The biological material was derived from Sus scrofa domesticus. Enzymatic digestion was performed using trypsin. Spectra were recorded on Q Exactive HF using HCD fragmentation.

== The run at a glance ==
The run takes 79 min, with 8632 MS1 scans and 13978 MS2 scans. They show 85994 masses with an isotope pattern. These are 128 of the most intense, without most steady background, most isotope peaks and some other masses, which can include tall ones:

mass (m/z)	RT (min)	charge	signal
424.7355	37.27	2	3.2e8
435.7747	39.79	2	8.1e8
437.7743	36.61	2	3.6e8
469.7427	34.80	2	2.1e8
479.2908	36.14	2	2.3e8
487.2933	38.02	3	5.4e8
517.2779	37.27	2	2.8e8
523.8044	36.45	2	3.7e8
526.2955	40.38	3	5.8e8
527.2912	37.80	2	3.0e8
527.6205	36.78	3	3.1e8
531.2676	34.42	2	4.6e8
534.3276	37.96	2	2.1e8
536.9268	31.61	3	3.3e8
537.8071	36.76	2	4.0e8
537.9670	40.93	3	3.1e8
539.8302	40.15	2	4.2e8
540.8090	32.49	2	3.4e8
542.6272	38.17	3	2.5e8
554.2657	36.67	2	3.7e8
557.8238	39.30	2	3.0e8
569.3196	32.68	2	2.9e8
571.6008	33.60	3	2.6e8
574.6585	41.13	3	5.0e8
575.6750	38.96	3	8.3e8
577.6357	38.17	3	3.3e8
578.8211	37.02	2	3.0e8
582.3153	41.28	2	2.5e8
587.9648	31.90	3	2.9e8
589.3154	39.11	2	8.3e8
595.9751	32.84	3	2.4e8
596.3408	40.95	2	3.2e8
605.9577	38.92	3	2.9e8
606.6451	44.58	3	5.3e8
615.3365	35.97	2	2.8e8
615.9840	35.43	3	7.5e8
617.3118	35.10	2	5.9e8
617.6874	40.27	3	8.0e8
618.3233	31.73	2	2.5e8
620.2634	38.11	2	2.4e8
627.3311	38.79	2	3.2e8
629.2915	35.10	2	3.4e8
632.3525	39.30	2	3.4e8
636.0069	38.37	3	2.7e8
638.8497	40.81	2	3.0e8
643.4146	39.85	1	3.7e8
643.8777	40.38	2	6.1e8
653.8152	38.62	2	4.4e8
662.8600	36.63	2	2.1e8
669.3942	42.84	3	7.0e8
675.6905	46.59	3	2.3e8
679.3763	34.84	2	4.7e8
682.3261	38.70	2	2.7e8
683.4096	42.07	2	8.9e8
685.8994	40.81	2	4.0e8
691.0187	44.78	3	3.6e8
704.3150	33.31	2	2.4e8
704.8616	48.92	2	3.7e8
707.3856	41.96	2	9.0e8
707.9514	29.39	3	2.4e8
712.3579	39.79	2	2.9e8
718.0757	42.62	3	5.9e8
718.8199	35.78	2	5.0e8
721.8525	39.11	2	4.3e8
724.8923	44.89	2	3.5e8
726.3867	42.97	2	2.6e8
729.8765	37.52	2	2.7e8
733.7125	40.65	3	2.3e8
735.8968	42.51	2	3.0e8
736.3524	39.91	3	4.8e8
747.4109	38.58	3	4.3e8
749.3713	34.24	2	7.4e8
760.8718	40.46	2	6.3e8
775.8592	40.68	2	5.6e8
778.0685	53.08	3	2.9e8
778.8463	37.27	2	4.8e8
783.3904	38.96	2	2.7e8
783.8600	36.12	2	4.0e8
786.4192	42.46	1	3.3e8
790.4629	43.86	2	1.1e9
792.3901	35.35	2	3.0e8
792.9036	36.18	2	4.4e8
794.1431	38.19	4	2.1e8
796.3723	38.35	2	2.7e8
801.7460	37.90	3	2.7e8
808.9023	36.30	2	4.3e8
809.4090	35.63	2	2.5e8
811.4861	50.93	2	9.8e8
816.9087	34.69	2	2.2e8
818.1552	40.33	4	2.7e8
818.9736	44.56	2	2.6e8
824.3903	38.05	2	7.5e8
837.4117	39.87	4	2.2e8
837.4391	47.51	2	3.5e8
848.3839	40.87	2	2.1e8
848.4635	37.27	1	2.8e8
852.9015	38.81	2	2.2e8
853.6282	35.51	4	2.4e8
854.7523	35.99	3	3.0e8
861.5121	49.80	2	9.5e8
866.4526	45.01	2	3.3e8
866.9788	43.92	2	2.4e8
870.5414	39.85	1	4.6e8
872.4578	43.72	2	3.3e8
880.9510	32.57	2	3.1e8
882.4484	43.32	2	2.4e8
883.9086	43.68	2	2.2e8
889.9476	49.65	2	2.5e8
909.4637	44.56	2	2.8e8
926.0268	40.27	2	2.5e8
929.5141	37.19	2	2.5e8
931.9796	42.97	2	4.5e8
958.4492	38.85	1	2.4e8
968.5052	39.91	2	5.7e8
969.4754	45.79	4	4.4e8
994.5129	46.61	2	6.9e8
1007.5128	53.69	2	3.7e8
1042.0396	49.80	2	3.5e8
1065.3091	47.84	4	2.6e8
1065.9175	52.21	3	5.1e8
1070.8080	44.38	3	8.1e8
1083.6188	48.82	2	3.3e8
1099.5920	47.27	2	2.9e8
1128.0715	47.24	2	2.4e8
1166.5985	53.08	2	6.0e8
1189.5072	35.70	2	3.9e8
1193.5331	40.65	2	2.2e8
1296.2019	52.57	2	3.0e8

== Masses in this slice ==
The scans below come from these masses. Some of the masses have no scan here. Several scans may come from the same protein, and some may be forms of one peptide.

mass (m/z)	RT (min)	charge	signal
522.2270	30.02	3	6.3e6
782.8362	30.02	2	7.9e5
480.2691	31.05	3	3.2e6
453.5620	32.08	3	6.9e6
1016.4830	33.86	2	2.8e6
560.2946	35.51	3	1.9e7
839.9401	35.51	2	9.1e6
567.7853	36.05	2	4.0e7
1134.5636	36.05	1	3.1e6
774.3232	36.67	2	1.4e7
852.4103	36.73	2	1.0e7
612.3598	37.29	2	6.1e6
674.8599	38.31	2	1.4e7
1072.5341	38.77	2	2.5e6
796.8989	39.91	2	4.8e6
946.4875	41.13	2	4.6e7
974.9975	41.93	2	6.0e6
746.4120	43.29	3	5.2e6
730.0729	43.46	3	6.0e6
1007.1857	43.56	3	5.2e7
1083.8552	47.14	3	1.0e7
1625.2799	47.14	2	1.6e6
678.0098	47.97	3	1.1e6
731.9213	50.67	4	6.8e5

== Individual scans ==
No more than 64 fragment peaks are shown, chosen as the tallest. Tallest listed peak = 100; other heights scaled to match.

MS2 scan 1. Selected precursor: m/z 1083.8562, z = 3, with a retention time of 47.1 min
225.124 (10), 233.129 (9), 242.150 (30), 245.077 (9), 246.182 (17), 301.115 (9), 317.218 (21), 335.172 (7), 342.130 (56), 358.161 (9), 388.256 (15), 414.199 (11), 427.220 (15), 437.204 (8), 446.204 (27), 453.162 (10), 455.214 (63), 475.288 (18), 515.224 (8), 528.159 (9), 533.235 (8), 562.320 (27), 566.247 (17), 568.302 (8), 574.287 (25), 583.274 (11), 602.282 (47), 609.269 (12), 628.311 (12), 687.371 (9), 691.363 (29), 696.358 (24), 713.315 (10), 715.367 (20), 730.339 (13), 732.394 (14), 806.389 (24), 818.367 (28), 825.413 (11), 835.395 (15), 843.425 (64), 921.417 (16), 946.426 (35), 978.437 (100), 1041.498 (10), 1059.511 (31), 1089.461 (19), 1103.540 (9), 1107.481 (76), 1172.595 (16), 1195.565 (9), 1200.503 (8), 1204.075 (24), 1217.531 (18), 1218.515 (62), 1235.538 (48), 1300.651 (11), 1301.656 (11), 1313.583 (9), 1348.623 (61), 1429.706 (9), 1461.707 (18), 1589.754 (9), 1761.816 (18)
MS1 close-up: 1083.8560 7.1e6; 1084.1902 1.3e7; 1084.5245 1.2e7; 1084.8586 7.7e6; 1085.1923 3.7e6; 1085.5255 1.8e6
Candidate: LQPDELFPYGQSLGDQLLQEGDDESSAAVK (prob. 99%)
Fragment ions: 246.182 y2 +VK, 317.218 y3 +A, 388.256 y4 +A, 475.288 y5 +S, 562.320 y6 +S, 691.363 y7 +E, 806.389 y8 +D, 921.417 y9 +D, 978.437 y10 +G, 1107.481 y11 +E, 1235.538 y12 +Q, 1348.623 y13 +L, 1461.707 y14 +L, 1589.754 y15 +Q, 1761.816 y17 +GD, 1204.075 y23^2, 242.150 b2 +LQ, 583.274 b5 +PDE, 696.358 b6 +L, 843.425 b7 +F, 1103.540 b9 +PY, 1089.461 y11-H2O, 1217.531 y12-H2O, 1218.515 y12-NH3, 609.269 y12-H2O^2, 1195.565 y23-NH3^2, 225.124 b2-NH3, 437.204 b4-NH3, 566.247 b5-NH3, 825.413 b7-H2O, 245.077 DE internal, 301.115 GDQ internal, 342.130 PDE internal, 358.161 DEL internal, 414.199 LGDQ internal, 446.204 PYGQ internal, 455.214 PDEL internal, 533.235 PYGQS internal, 602.282 PDELF internal

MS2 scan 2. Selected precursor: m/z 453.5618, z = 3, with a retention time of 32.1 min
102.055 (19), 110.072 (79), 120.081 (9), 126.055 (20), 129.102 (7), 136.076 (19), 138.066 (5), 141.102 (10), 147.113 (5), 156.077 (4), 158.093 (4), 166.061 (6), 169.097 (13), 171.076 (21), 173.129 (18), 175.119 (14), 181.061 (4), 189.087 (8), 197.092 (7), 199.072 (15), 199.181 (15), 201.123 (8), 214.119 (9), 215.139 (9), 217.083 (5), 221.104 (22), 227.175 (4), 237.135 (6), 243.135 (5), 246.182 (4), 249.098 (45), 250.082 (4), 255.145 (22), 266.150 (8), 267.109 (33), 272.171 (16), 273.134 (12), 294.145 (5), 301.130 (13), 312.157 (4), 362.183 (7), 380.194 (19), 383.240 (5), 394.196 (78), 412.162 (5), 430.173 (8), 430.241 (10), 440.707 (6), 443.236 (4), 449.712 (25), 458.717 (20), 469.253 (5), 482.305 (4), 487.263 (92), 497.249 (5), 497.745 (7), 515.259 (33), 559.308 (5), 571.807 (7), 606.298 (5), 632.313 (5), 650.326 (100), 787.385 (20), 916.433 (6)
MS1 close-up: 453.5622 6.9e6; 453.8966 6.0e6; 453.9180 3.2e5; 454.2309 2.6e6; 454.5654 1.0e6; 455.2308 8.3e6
Candidate: ESLLEHYGGTPR (prob. 99%)
Fragment ions: 175.119 y1 +R, 272.171 y2 +P, 430.241 y4 +GT, 487.263 y5 +G, 650.326 y6 +Y, 787.385 y7 +H, 394.196 y7^2, 916.433 y8 +E, 458.717 y8^2, 515.259 y9^2 +L, 571.807 y10^2 +L, 217.083 b2 +ES, 158.093 y1-NH3, 255.145 y2-NH3, 469.253 y5-H2O, 632.313 y6-H2O, 449.712 y8-H2O^2, 199.072 b2-H2O, 312.157 b3-H2O, 102.055 a1, 189.087 a2, 173.129 SL-CO internal, 199.181 LL-CO internal, 201.123 SL internal, 215.139 LE-CO internal, 227.175 LL internal, 243.135 LE internal, 249.098 EH-H2O internal, 267.109 EH internal, 273.134 HY-CO internal, 301.130 HY internal, 362.183 LEH-H2O internal, 380.194 LEH internal, 412.162 EHY-H2O internal, 430.173 EHY internal, 110.072 H immonium, 136.076 Y immonium

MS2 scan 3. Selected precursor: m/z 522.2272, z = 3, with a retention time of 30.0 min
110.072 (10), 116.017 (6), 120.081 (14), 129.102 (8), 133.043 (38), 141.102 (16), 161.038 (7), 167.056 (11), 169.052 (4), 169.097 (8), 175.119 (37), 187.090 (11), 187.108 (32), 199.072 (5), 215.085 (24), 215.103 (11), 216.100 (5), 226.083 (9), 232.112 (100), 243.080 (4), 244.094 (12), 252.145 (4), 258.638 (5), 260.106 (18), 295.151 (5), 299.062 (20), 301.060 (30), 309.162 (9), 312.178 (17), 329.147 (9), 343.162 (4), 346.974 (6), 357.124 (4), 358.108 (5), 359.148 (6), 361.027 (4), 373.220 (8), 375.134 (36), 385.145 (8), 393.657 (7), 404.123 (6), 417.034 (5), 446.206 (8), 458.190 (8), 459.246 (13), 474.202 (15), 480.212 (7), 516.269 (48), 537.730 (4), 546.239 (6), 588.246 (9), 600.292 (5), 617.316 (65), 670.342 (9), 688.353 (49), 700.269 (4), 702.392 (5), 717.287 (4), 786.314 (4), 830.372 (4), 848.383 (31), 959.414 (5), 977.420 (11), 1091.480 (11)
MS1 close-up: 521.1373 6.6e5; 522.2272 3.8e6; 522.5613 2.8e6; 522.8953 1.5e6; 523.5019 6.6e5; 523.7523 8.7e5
Candidate: C[+57.0215]VDVNEC[+57.0215]ATGFHR (prob. 99%)
Fragment ions: 175.119 y1 +R, 312.178 y2 +H, 459.246 y3 +F, 516.269 y4 +G, 258.638 y4^2, 617.316 y5 +T, 309.162 y5^2, 688.353 y6 +A, 848.383 y7 +C[+57.0215], 977.420 y8 +E, 546.239 y9^2 +N, 260.106 b2 +C[+57.0215]V, 375.134 b3 +D, 474.202 b4 +V, 588.246 b5 +N, 717.287 b6 +E, 295.151 y2-NH3, 600.292 y5-NH3, 670.342 y6-H2O, 830.372 y7-H2O, 959.414 y8-H2O, 480.212 y8-H2O^2, 537.730 y9-NH3^2, 357.124 b3-H2O, 133.043 a1, 232.112 a2, 446.206 a4, 187.108 VD-CO internal, 215.103 VD internal, 216.100 NE-CO internal, 226.083 NE-H2O internal, 244.094 NE internal, 329.147 DVN internal, 343.162 VNE internal, 404.123 NEC[+57.0215] internal, 458.190 DVNE internal, 110.072 H immonium, 120.081 F immonium

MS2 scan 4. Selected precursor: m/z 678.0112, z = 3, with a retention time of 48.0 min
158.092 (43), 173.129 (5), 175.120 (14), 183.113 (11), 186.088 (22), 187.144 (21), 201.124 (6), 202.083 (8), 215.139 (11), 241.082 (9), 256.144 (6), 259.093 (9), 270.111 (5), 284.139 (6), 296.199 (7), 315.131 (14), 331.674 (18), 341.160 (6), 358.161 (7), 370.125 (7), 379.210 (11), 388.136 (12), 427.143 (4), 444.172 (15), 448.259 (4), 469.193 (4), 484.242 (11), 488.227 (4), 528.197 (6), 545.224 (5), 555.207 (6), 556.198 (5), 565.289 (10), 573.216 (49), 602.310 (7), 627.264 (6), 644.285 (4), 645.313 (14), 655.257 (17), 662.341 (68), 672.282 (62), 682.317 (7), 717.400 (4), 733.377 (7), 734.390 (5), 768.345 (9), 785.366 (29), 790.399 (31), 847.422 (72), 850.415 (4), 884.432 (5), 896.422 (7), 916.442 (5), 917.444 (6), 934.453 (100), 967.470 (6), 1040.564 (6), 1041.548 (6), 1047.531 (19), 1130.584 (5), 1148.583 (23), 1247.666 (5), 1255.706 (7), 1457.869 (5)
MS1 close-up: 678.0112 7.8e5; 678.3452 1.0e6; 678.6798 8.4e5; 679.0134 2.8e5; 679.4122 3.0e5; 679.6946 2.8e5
Candidate: no reliable match

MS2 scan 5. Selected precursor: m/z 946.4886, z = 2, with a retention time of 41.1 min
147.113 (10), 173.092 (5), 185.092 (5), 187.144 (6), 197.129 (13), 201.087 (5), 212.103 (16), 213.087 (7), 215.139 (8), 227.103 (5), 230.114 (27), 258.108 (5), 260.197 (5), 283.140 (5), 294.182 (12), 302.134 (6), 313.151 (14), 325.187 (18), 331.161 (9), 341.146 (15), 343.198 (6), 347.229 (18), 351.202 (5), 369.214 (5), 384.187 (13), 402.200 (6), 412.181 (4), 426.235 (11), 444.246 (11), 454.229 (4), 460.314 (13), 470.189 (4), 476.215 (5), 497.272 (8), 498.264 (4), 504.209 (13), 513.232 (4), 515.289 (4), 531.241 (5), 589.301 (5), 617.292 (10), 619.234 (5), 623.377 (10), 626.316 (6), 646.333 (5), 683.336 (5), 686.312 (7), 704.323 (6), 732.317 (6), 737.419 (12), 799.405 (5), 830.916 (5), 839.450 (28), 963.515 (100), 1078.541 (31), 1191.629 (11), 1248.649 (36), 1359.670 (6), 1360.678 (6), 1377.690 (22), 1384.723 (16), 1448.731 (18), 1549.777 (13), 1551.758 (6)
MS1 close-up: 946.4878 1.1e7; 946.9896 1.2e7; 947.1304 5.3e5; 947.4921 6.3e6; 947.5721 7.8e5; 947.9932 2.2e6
Candidate: ITQTAEGLDPENYLSIK (prob. 99%)
Fragment ions: 147.113 y1 +K, 260.197 y2 +I, 347.229 y3 +S, 460.314 y4 +L, 623.377 y5 +Y, 737.419 y6 +N, 963.515 y8 +PE, 1078.541 y9 +D, 1191.629 y10 +L, 1248.649 y11 +G, 1377.690 y12 +E, 1448.731 y13 +A, 1549.777 y14 +T, 215.139 b2 +IT, 343.198 b3 +Q, 444.246 b4 +T, 1359.670 y12-H2O, 197.129 b2-H2O, 325.187 b3-H2O, 426.235 b4-H2O, 497.272 b5-H2O, 626.316 b6-H2O, 683.336 b7-H2O, 187.144 a2, 173.092 TA internal, 185.092 DP-CO internal, 201.087 AE internal, 212.103 TQ-H2O internal, 213.087 DP internal, 227.103 PE internal, 230.114 TQ internal, 258.108 AEG internal, 302.134 TAE internal, 313.151 TQT-H2O internal, 331.161 TQT internal, 341.146 PEN internal, 402.200 TQTA internal, 504.209 PENY internal, 617.292 PENYL internal, 704.323 PENYLS internal, 1360.678 y12-H2O iso1

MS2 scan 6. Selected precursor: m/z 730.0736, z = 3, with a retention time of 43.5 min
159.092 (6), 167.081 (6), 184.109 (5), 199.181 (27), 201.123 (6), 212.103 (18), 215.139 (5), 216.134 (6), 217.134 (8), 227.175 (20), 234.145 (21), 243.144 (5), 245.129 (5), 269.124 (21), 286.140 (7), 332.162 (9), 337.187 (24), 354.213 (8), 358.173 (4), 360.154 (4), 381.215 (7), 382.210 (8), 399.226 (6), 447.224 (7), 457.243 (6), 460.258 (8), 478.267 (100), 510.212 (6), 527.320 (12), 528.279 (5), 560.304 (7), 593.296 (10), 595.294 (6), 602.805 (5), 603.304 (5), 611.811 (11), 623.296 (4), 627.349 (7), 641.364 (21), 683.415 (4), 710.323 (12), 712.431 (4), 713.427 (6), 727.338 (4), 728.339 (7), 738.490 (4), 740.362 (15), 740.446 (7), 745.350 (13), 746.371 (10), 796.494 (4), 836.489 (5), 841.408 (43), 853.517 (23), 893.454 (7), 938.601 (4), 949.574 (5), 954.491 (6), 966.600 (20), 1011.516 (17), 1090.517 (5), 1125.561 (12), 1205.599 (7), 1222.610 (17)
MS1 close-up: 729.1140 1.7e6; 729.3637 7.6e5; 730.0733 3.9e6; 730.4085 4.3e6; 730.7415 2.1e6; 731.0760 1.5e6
Candidate: ILVNKDIGLPNGLTFDPFSK (prob. 99%)
Fragment ions: 234.145 y2 +SK, 381.215 y3 +F, 478.267 y4 +P, 593.296 y5 +D, 740.362 y6 +F, 841.408 y7 +T, 954.491 y8 +L, 1011.516 y9 +G, 1125.561 y10 +N, 1222.610 y11 +P, 611.811 y11^2, 227.175 b2 +IL, 683.415 b6, 796.494 b7 +I, 853.517 b8 +G, 966.600 b9 +L, 216.134 y2-H2O, 460.258 y4-H2O, 602.805 y11-H2O^2, 836.489 b8-NH3, 949.574 b9-NH3, 199.181 a2, 938.601 a9, 184.109 PN-CO internal, 212.103 PN internal, 215.139 LT internal, 217.134 PF-CO internal, 243.144 NK internal, 245.129 PF internal, 269.124 PNG internal, 286.140 DIG internal, 332.162 PFS internal, 358.173 NKD internal, 360.154 FDP internal, 382.210 GLPN internal, 399.226 DIGL internal, 457.243 VNKD internal, 603.304 y11-H2O^2 iso1

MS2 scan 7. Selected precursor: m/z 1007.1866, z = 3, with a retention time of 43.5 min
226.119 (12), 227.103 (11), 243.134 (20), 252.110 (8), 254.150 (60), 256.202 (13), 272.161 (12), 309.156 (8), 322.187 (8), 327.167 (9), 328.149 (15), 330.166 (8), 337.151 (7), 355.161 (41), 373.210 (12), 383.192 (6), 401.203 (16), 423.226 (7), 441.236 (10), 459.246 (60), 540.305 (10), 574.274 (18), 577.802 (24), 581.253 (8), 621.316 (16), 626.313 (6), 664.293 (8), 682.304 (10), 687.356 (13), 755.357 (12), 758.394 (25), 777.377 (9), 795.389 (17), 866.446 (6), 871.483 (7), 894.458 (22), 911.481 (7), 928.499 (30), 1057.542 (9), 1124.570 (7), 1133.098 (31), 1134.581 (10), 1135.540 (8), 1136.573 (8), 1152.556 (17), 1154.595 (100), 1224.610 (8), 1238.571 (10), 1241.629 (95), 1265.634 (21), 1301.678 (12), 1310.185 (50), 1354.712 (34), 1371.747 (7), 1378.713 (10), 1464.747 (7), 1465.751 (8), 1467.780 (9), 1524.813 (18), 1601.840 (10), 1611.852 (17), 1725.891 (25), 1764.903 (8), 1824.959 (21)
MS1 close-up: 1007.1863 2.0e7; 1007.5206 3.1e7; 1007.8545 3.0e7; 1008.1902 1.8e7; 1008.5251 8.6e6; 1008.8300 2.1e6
Candidate: ASLEPGAEPETIVNSGLISPEGLAIDHFR (prob. 99%)
Fragment ions: 322.187 y2 +FR, 459.246 y3 +H, 574.274 y4 +D, 687.356 y5 +I, 758.394 y6 +A, 871.483 y7 +L, 928.499 y8 +G, 1057.542 y9 +E, 1154.595 y10 +P, 577.802 y10^2, 1241.629 y11 +S, 621.316 y11^2, 1354.712 y12 +I, 1524.813 y14 +GL, 1611.852 y15 +S, 1725.891 y16 +N, 1824.959 y17 +V, 1133.098 y21^2, 1310.185 y25^2, 272.161 b3 +ASL, 401.203 b4 +E, 626.313 b7 +PGA, 755.357 b8 +E, 441.236 y3-H2O, 911.481 y8-NH3, 1224.610 y11-NH3, 1465.751 y28-H2O^2, 254.150 b3-H2O, 383.192 b4-H2O, 373.210 a4, 226.119 PGA internal, 227.103 EP internal, 243.134 LE internal, 328.149 PET internal, 330.166 SLE internal, 355.161 EPGA internal, 540.305 PETIV internal, 581.253 PGAEPE internal

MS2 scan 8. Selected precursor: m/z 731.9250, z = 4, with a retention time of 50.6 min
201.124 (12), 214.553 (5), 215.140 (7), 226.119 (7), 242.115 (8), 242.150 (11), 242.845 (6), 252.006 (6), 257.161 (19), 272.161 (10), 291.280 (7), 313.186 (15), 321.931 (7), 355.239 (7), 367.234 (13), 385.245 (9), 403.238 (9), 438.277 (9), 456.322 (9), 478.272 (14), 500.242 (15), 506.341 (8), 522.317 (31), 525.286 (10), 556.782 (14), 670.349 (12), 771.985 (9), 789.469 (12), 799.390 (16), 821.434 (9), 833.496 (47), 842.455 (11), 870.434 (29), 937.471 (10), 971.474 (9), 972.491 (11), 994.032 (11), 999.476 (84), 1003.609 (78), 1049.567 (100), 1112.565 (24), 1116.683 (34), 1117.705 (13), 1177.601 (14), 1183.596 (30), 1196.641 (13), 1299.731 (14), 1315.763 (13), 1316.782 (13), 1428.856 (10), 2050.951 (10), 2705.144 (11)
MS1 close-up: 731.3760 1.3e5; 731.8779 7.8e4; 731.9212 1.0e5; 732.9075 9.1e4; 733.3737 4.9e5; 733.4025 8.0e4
Candidate: LVRGEDEAELALSLLAQLGITPLPLHR (prob. 90%)
Fragment ions: 522.317 y4, 833.496 y7 +TPL, 1003.609 y9 +GI, 1116.683 y10 +L, 1315.763 y12 +AQ, 1428.856 y13 +L, 670.349 b6, 799.390 b7 +E, 870.434 b8 +A, 999.476 b9 +E, 500.242 b9^2, 1112.565 b10 +L, 556.782 b10^2, 1183.596 b11 +A, 971.474 a9, 201.124 LS internal, 215.140 IT internal, 242.150 QL internal, 272.161 ALS internal, 313.186 LAQ internal, 385.245 LALS internal

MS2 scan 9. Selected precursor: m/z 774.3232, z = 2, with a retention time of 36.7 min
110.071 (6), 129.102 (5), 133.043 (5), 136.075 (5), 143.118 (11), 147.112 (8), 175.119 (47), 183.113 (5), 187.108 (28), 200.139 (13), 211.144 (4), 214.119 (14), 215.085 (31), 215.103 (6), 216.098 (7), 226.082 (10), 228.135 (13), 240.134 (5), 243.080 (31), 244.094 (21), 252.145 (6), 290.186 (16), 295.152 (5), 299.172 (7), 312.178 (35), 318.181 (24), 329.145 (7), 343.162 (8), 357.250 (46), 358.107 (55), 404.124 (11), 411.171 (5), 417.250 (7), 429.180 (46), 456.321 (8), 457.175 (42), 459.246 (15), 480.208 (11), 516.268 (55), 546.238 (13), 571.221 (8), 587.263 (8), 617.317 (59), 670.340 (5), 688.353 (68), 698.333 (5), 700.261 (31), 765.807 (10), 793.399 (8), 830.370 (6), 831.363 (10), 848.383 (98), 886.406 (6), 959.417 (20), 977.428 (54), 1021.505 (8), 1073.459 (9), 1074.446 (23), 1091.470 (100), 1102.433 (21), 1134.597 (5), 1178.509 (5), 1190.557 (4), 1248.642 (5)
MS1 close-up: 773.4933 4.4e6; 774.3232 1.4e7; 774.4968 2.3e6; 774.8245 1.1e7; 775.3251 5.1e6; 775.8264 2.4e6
Against scan 3, the neutral mass is about 17.03 Da lighter. Recurring here: scan 3's y2, y3, y4, y5, y6, y7, y8 and y9^2. Moved by the same mass: scan 3's b2 to 243.080, b3 to 358.107, b4 to 457.175, b5 to 571.221, b6 to 700.261.
Candidate: C[+39.9949]VDVNEC[+57.0215]ATGFHR (prob. 75%)
Fragment ions: 175.119 y1 +R, 312.178 y2 +H, 459.246 y3 +F, 516.268 y4 +G, 617.317 y5 +T, 688.353 y6 +A, 848.383 y7 +C[+57.0215], 977.428 y8 +E, 1091.470 y9 +N, 546.238 y9^2, 243.080 b2 +C[+39.9949]V, 358.107 b3 +D, 457.175 b4 +V, 571.221 b5 +N, 700.261 b6 +E, 295.152 y2-NH3, 670.340 y6-H2O, 830.370 y7-H2O, 831.363 y7-NH3, 959.417 y8-H2O, 480.208 y8-H2O^2, 1073.459 y9-H2O, 1074.446 y9-NH3, 587.263 y10-NH3^2, 215.085 a2, 429.180 a4, 765.807 p-NH3^2, 187.108 VD-CO internal, 214.119 VN internal, 215.103 VD internal, 216.098 NE-CO internal, 226.082 NE-H2O internal, 244.094 NE internal, 329.145 DVN internal, 343.162 VNE internal, 404.124 NEC[+57.0215] internal, 110.071 H immonium, 133.043 C(cam) immonium

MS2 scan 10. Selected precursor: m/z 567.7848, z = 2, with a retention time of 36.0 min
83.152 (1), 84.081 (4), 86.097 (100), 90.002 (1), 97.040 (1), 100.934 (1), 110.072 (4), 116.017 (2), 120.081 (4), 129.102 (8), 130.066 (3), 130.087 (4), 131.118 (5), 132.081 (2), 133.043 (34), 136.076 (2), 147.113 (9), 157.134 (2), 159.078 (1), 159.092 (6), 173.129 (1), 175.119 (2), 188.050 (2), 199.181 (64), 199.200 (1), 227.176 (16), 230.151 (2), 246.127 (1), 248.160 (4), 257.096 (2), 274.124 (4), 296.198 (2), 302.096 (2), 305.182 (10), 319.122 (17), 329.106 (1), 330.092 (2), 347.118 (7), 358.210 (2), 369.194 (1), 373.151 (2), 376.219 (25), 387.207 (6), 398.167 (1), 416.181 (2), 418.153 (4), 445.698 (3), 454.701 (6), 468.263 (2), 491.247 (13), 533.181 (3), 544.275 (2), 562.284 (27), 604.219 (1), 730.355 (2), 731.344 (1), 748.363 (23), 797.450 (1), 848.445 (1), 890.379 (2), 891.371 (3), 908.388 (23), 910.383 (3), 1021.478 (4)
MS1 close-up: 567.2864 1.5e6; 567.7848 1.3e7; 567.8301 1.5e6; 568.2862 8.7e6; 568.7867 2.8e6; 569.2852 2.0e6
Candidate: LLC[+57.0215]WADAGTK (prob. 99%)
Fragment ions: 147.113 y1 +K, 248.160 y2 +T, 305.182 y3 +G, 376.219 y4 +A, 491.247 y5 +D, 246.127 y5^2, 562.284 y6 +A, 748.363 y7 +W, 908.388 y8 +C[+57.0215], 454.701 y8^2, 1021.478 y9 +L, 227.176 b2 +LL, 387.207 b3 +C[+57.0215], 129.102 y1-H2O, 130.087 y1-NH3, 230.151 y2-H2O, 358.210 y4-H2O, 544.275 y6-H2O, 730.355 y7-H2O, 890.379 y8-H2O, 891.371 y8-NH3, 445.698 y8-H2O^2, 369.194 b3-H2O, 199.181 a2, 159.078 GT internal, 274.124 LC[+57.0215] internal, 319.122 C[+57.0215]W-CO internal, 347.118 C[+57.0215]W internal, 373.151 WAD internal, 418.153 C[+57.0215]WA internal, 533.181 C[+57.0215]WAD internal, 84.081 K-NH3 immonium, 86.097 L/I immonium, 133.043 C(cam) immonium, 159.092 W immonium

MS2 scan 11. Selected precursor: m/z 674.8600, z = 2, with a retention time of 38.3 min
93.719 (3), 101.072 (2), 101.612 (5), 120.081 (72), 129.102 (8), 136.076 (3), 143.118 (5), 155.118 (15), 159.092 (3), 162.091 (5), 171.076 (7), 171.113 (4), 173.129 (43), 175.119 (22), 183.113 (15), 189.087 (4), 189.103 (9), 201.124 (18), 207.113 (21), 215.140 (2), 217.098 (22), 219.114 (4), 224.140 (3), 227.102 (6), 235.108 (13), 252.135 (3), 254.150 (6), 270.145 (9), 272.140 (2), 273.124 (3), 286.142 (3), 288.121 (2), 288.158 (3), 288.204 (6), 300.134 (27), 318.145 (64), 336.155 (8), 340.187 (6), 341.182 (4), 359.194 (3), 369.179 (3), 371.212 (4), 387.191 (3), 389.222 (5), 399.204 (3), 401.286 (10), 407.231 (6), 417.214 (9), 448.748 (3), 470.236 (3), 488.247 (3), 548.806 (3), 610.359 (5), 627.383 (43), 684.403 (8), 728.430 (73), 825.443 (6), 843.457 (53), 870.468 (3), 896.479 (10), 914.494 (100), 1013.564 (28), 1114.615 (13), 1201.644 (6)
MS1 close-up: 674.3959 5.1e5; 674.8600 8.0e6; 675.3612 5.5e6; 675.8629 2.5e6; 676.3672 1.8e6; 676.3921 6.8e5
Candidate: FSTVADTPELLR (prob. 99%)
Fragment ions: 175.119 y1 +R, 288.204 y2 +L, 401.286 y3 +L, 627.383 y5 +PE, 728.430 y6 +T, 843.457 y7 +D, 914.494 y8 +A, 1013.564 y9 +V, 1114.615 y10 +T, 1201.644 y11 +S, 235.108 b2 +FS, 336.155 b3 +T, 610.359 y5-NH3, 825.443 y7-H2O, 896.479 y8-H2O, 448.748 y8-H2O^2, 548.806 y10-H2O^2, 217.098 b2-H2O, 318.145 b3-H2O, 417.214 b4-H2O, 488.247 b5-H2O, 207.113 a2, 143.118 VA-CO internal, 171.076 ST-H2O internal, 171.113 VA internal, 173.129 TV-CO internal, 183.113 TV-H2O internal, 189.087 ST internal, 201.124 TV internal, 227.102 PE internal, 270.145 STV-H2O internal, 286.142 VAD internal, 288.121 ADT internal, 288.158 STV internal, 340.187 PEL internal, 359.194 STVA internal, 120.081 F immonium

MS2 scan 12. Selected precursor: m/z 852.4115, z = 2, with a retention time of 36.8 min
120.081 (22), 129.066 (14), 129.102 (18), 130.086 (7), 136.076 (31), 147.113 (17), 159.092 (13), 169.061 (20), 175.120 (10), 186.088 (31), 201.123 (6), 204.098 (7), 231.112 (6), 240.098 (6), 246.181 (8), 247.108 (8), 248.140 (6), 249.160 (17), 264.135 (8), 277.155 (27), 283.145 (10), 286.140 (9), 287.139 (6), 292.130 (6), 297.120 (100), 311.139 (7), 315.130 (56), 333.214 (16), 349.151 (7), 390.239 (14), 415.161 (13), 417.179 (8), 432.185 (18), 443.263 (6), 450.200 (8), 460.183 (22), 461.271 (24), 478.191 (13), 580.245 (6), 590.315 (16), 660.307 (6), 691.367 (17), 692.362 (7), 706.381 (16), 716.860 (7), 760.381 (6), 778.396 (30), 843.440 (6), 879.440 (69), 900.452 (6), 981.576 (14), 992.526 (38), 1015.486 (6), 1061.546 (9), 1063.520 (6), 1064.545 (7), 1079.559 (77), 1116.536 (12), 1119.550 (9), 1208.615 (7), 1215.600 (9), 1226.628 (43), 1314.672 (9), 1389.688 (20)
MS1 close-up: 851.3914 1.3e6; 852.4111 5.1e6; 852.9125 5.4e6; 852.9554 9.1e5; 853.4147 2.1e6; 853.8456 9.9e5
Candidate: EGQYFSLTSTEQSVK (prob. 99%)
Fragment ions: 147.113 y1 +K, 246.181 y2 +V, 333.214 y3 +S, 461.271 y4 +Q, 590.315 y5 +E, 691.367 y6 +T, 778.396 y7 +S, 879.440 y8 +T, 992.526 y9 +L, 1079.559 y10 +S, 1226.628 y11 +F, 1389.688 y12 +Y, 315.130 b3 +EGQ, 478.191 b4 +Y, 129.102 y1-H2O, 130.086 y1-NH3, 443.263 y4-H2O, 760.381 y7-H2O, 1061.546 y10-H2O, 1208.615 y11-H2O, 169.061 b2-H2O, 297.120 b3-H2O, 460.183 b4-H2O, 287.139 a3, 450.200 a4, 186.088 GQ internal, 201.123 SL internal, 264.135 QY-CO internal, 283.145 YF-CO internal, 292.130 QY internal, 311.139 YF internal, 349.151 GQY internal, 120.081 F immonium, 136.076 Y immonium

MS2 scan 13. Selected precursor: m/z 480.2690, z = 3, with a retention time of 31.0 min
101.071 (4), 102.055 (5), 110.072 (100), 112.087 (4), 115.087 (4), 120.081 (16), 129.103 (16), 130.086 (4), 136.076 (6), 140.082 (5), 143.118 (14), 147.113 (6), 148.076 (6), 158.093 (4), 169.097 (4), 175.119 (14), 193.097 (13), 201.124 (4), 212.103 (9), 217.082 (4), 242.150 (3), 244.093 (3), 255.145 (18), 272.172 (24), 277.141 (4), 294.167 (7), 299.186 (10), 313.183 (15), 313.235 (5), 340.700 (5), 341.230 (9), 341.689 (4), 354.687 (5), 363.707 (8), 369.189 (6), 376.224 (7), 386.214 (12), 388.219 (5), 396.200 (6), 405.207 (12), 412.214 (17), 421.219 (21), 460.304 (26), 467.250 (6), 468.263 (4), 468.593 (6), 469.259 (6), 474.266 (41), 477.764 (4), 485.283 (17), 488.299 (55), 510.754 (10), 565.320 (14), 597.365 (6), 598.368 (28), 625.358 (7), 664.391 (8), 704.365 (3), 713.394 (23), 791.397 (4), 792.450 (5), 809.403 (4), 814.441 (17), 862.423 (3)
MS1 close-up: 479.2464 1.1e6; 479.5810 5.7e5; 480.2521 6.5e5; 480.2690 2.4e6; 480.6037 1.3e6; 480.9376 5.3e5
Candidate: RALFHTDLVNPR (prob. 99%)
Fragment ions: 175.119 y1 +R, 272.172 y2 +P, 386.214 y3 +N, 485.283 y4 +V, 598.368 y5 +L, 713.394 y6 +D, 814.441 y7 +T, 341.230 b3 +RAL, 488.299 b4 +F, 625.358 b5 +H, 313.183 b5^2, 363.707 b6^2 +T, 421.219 b7^2 +D, 477.764 b8^2 +L, 158.093 y1-NH3, 255.145 y2-NH3, 369.189 y3-NH3, 467.250 y8-H2O^2, 412.214 b7-H2O^2, 313.235 a3, 460.304 a4, 597.365 a5, 474.266 p-H2O^3, 212.103 NP internal, 217.082 TD internal, 469.259 ALFH internal, 110.072 H immonium, 112.087 R-NH3 immonium, 120.081 F immonium

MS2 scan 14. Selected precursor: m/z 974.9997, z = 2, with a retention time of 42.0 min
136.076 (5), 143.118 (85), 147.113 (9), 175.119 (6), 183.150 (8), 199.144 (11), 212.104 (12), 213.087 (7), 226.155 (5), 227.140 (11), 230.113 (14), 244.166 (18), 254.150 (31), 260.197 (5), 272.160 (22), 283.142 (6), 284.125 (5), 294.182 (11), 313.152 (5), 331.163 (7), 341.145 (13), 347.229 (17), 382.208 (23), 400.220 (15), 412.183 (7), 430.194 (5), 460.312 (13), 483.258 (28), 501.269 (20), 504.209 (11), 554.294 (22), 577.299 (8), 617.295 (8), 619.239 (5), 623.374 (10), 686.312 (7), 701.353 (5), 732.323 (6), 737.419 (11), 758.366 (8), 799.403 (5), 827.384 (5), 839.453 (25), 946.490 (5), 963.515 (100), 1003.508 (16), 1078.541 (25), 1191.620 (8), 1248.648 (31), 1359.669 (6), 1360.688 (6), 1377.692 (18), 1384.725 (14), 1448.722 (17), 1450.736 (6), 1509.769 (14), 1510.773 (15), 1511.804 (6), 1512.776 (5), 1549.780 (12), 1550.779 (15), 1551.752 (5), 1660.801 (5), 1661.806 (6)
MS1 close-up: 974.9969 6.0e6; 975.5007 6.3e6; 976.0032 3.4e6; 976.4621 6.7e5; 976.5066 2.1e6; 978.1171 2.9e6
Against scan 5, this peptide measures about 57.02 Da heavier. Shared peaks include scan 5's y6, y8, y9, y10, y11, y12, y13 and y14. Moved by the same mass: that scan's b2 to 272.160, b3 to 400.220, b4 to 501.269.
Candidate: [+57.0215]-ITQTAEGLDPENYLSIK (prob. 70%)
Fragment ions: 147.113 y1 +K, 260.197 y2 +I, 347.229 y3 +S, 460.312 y4 +L, 623.374 y5 +Y, 737.419 y6 +N, 963.515 y8 +PE, 1078.541 y9 +D, 1191.620 y10 +L, 1248.648 y11 +G, 1377.692 y12 +E, 1448.722 y13 +A, 1549.780 y14 +T, 272.160 b2 +[+57.0215]-IT, 400.220 b3 +Q, 501.269 b4 +T, 701.353 b6 +AE, 758.366 b7 +G, 946.490 y8-NH3, 1359.669 y12-H2O, 1660.801 y15-NH3, 254.150 b2-H2O, 382.208 b3-H2O, 483.258 b4-H2O, 554.294 b5-H2O, 143.118 a1, 244.166 a2, 212.104 TQ-H2O internal, 213.087 DP internal, 230.113 TQ internal, 313.152 TQT-H2O internal, 331.163 TQT internal, 341.145 PEN internal, 430.194 QTAE internal, 504.209 PENY internal, 617.295 PENYL internal, 136.076 Y immonium, 1550.779 y14 iso1, 1661.806 y15-NH3 iso1

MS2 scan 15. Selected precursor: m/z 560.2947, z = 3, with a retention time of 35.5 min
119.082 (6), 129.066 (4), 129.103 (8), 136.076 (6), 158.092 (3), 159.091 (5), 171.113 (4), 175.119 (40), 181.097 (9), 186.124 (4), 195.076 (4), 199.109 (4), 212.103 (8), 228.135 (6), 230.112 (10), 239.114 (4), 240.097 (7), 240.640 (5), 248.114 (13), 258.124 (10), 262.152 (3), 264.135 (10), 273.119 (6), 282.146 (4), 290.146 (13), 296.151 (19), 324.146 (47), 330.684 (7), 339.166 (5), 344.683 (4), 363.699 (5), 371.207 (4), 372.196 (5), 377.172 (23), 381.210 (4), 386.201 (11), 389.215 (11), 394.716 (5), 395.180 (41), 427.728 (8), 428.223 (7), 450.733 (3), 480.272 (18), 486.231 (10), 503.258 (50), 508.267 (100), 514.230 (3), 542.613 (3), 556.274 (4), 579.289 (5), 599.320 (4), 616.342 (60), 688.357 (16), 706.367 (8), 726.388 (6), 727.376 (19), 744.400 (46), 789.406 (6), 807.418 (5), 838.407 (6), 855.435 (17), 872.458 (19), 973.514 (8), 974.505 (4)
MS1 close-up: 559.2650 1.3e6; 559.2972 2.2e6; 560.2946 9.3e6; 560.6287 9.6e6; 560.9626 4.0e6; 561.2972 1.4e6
Candidate: HWAIPTTQQLNVDR (prob. 99%)
Fragment ions: 175.119 y1 +R, 290.146 y2 +D, 389.215 y3 +V, 503.258 y4 +N, 616.342 y5 +L, 744.400 y6 +Q, 872.458 y7 +Q, 973.514 y8 +T, 324.146 b2 +HW, 395.180 b3 +A, 508.267 b4 +I, 706.367 b6 +PT, 807.418 b7 +T, 158.092 y1-NH3, 273.119 y2-NH3, 371.207 y3-H2O, 486.231 y4-NH3, 599.320 y5-NH3, 726.388 y6-H2O, 727.376 y6-NH3, 363.699 y6-H2O^2, 855.435 y7-NH3, 427.728 y7-H2O^2, 428.223 y7-NH3^2, 377.172 b3-H2O, 688.357 b6-H2O, 344.683 b6-H2O^2, 789.406 b7-H2O, 296.151 a2, 480.272 a4, 171.113 PT-CO internal, 181.097 PT-H2O internal, 199.109 PT internal, 212.103 TQ-H2O internal, 228.135 LN internal, 230.112 TQ internal, 258.124 WA internal, 556.274 PTTQQ internal, 159.091 W immonium

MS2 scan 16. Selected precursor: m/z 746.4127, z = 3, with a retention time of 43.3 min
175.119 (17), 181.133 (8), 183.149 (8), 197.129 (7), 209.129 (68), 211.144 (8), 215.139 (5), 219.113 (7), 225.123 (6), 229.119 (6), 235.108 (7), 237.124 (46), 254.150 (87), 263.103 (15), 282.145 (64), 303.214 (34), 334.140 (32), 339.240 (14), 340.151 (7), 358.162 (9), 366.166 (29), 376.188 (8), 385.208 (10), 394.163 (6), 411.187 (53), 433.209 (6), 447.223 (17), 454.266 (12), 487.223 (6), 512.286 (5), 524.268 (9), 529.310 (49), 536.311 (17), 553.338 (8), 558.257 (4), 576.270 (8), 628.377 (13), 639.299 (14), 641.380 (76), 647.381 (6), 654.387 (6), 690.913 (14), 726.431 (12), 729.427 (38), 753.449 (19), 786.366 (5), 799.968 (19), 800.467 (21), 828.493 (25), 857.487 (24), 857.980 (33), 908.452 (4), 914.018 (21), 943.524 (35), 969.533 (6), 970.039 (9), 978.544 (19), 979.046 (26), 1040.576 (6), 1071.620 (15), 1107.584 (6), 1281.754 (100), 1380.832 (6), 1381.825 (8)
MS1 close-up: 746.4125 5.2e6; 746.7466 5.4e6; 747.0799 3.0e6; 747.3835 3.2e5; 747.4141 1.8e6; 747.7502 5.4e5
Candidate: unknown

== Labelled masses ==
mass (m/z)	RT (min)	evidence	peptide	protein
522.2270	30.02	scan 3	C[+57.0215]VDVNEC[+57.0215]ATGFHR	NID2
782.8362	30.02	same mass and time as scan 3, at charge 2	C[+57.0215]VDVNEC[+57.0215]ATGFHR	NID2
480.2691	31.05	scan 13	RALFHTDLVNPR	NID2
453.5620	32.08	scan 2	ESLLEHYGGTPR	NID2
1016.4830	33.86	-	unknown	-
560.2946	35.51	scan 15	HWAIPTTQQLNVDR	NID2
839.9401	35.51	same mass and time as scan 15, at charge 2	HWAIPTTQQLNVDR	NID2
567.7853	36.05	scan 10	LLC[+57.0215]WADAGTK	NID2
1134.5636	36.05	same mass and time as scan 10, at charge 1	LLC[+57.0215]WADAGTK	NID2
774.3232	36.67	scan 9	C[+39.9949]VDVNEC[+57.0215]ATGFHR (uncertain)	NID2, if the peptide is right
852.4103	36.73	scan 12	EGQYFSLTSTEQSVK	NID2
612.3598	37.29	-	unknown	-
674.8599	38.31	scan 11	FSTVADTPELLR	Nebulin-related-anchoring protein (A0A8D0WAQ0)
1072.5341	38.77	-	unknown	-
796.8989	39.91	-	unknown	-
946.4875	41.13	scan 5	ITQTAEGLDPENYLSIK	NID2
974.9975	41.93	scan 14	[+57.0215]-ITQTAEGLDPENYLSIK (uncertain)	NID2, if the peptide is right
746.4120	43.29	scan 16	unknown	-
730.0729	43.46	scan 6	ILVNKDIGLPNGLTFDPFSK	NID2
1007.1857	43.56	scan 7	ASLEPGAEPETIVNSGLISPEGLAIDHFR	NID2
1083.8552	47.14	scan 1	LQPDELFPYGQSLGDQLLQEGDDESSAAVK	NID2
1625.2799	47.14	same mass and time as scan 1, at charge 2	LQPDELFPYGQSLGDQLLQEGDDESSAAVK	NID2
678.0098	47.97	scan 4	unknown	-
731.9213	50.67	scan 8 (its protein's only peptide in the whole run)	LVRGEDEAELALSLLAQLGITPLPLHR	Microtubule-associated protein 1S (A0A8D1NQA4) (rests on one peptide)

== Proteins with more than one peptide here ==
- Scans 1, 2, 3, 5, 6, 7, 10, 12, 13 and 15: 10 peptides of Nidogen-2 (NID2, A0A8D0Y467). These scans cover residues 29-58, 237-251, 646-662, 732-745, 816-828, 1040-1051, 1185-1213, 1237-1248 and 1283-1312 of its 1391 residues. Scans 9 and 14 may belong here too.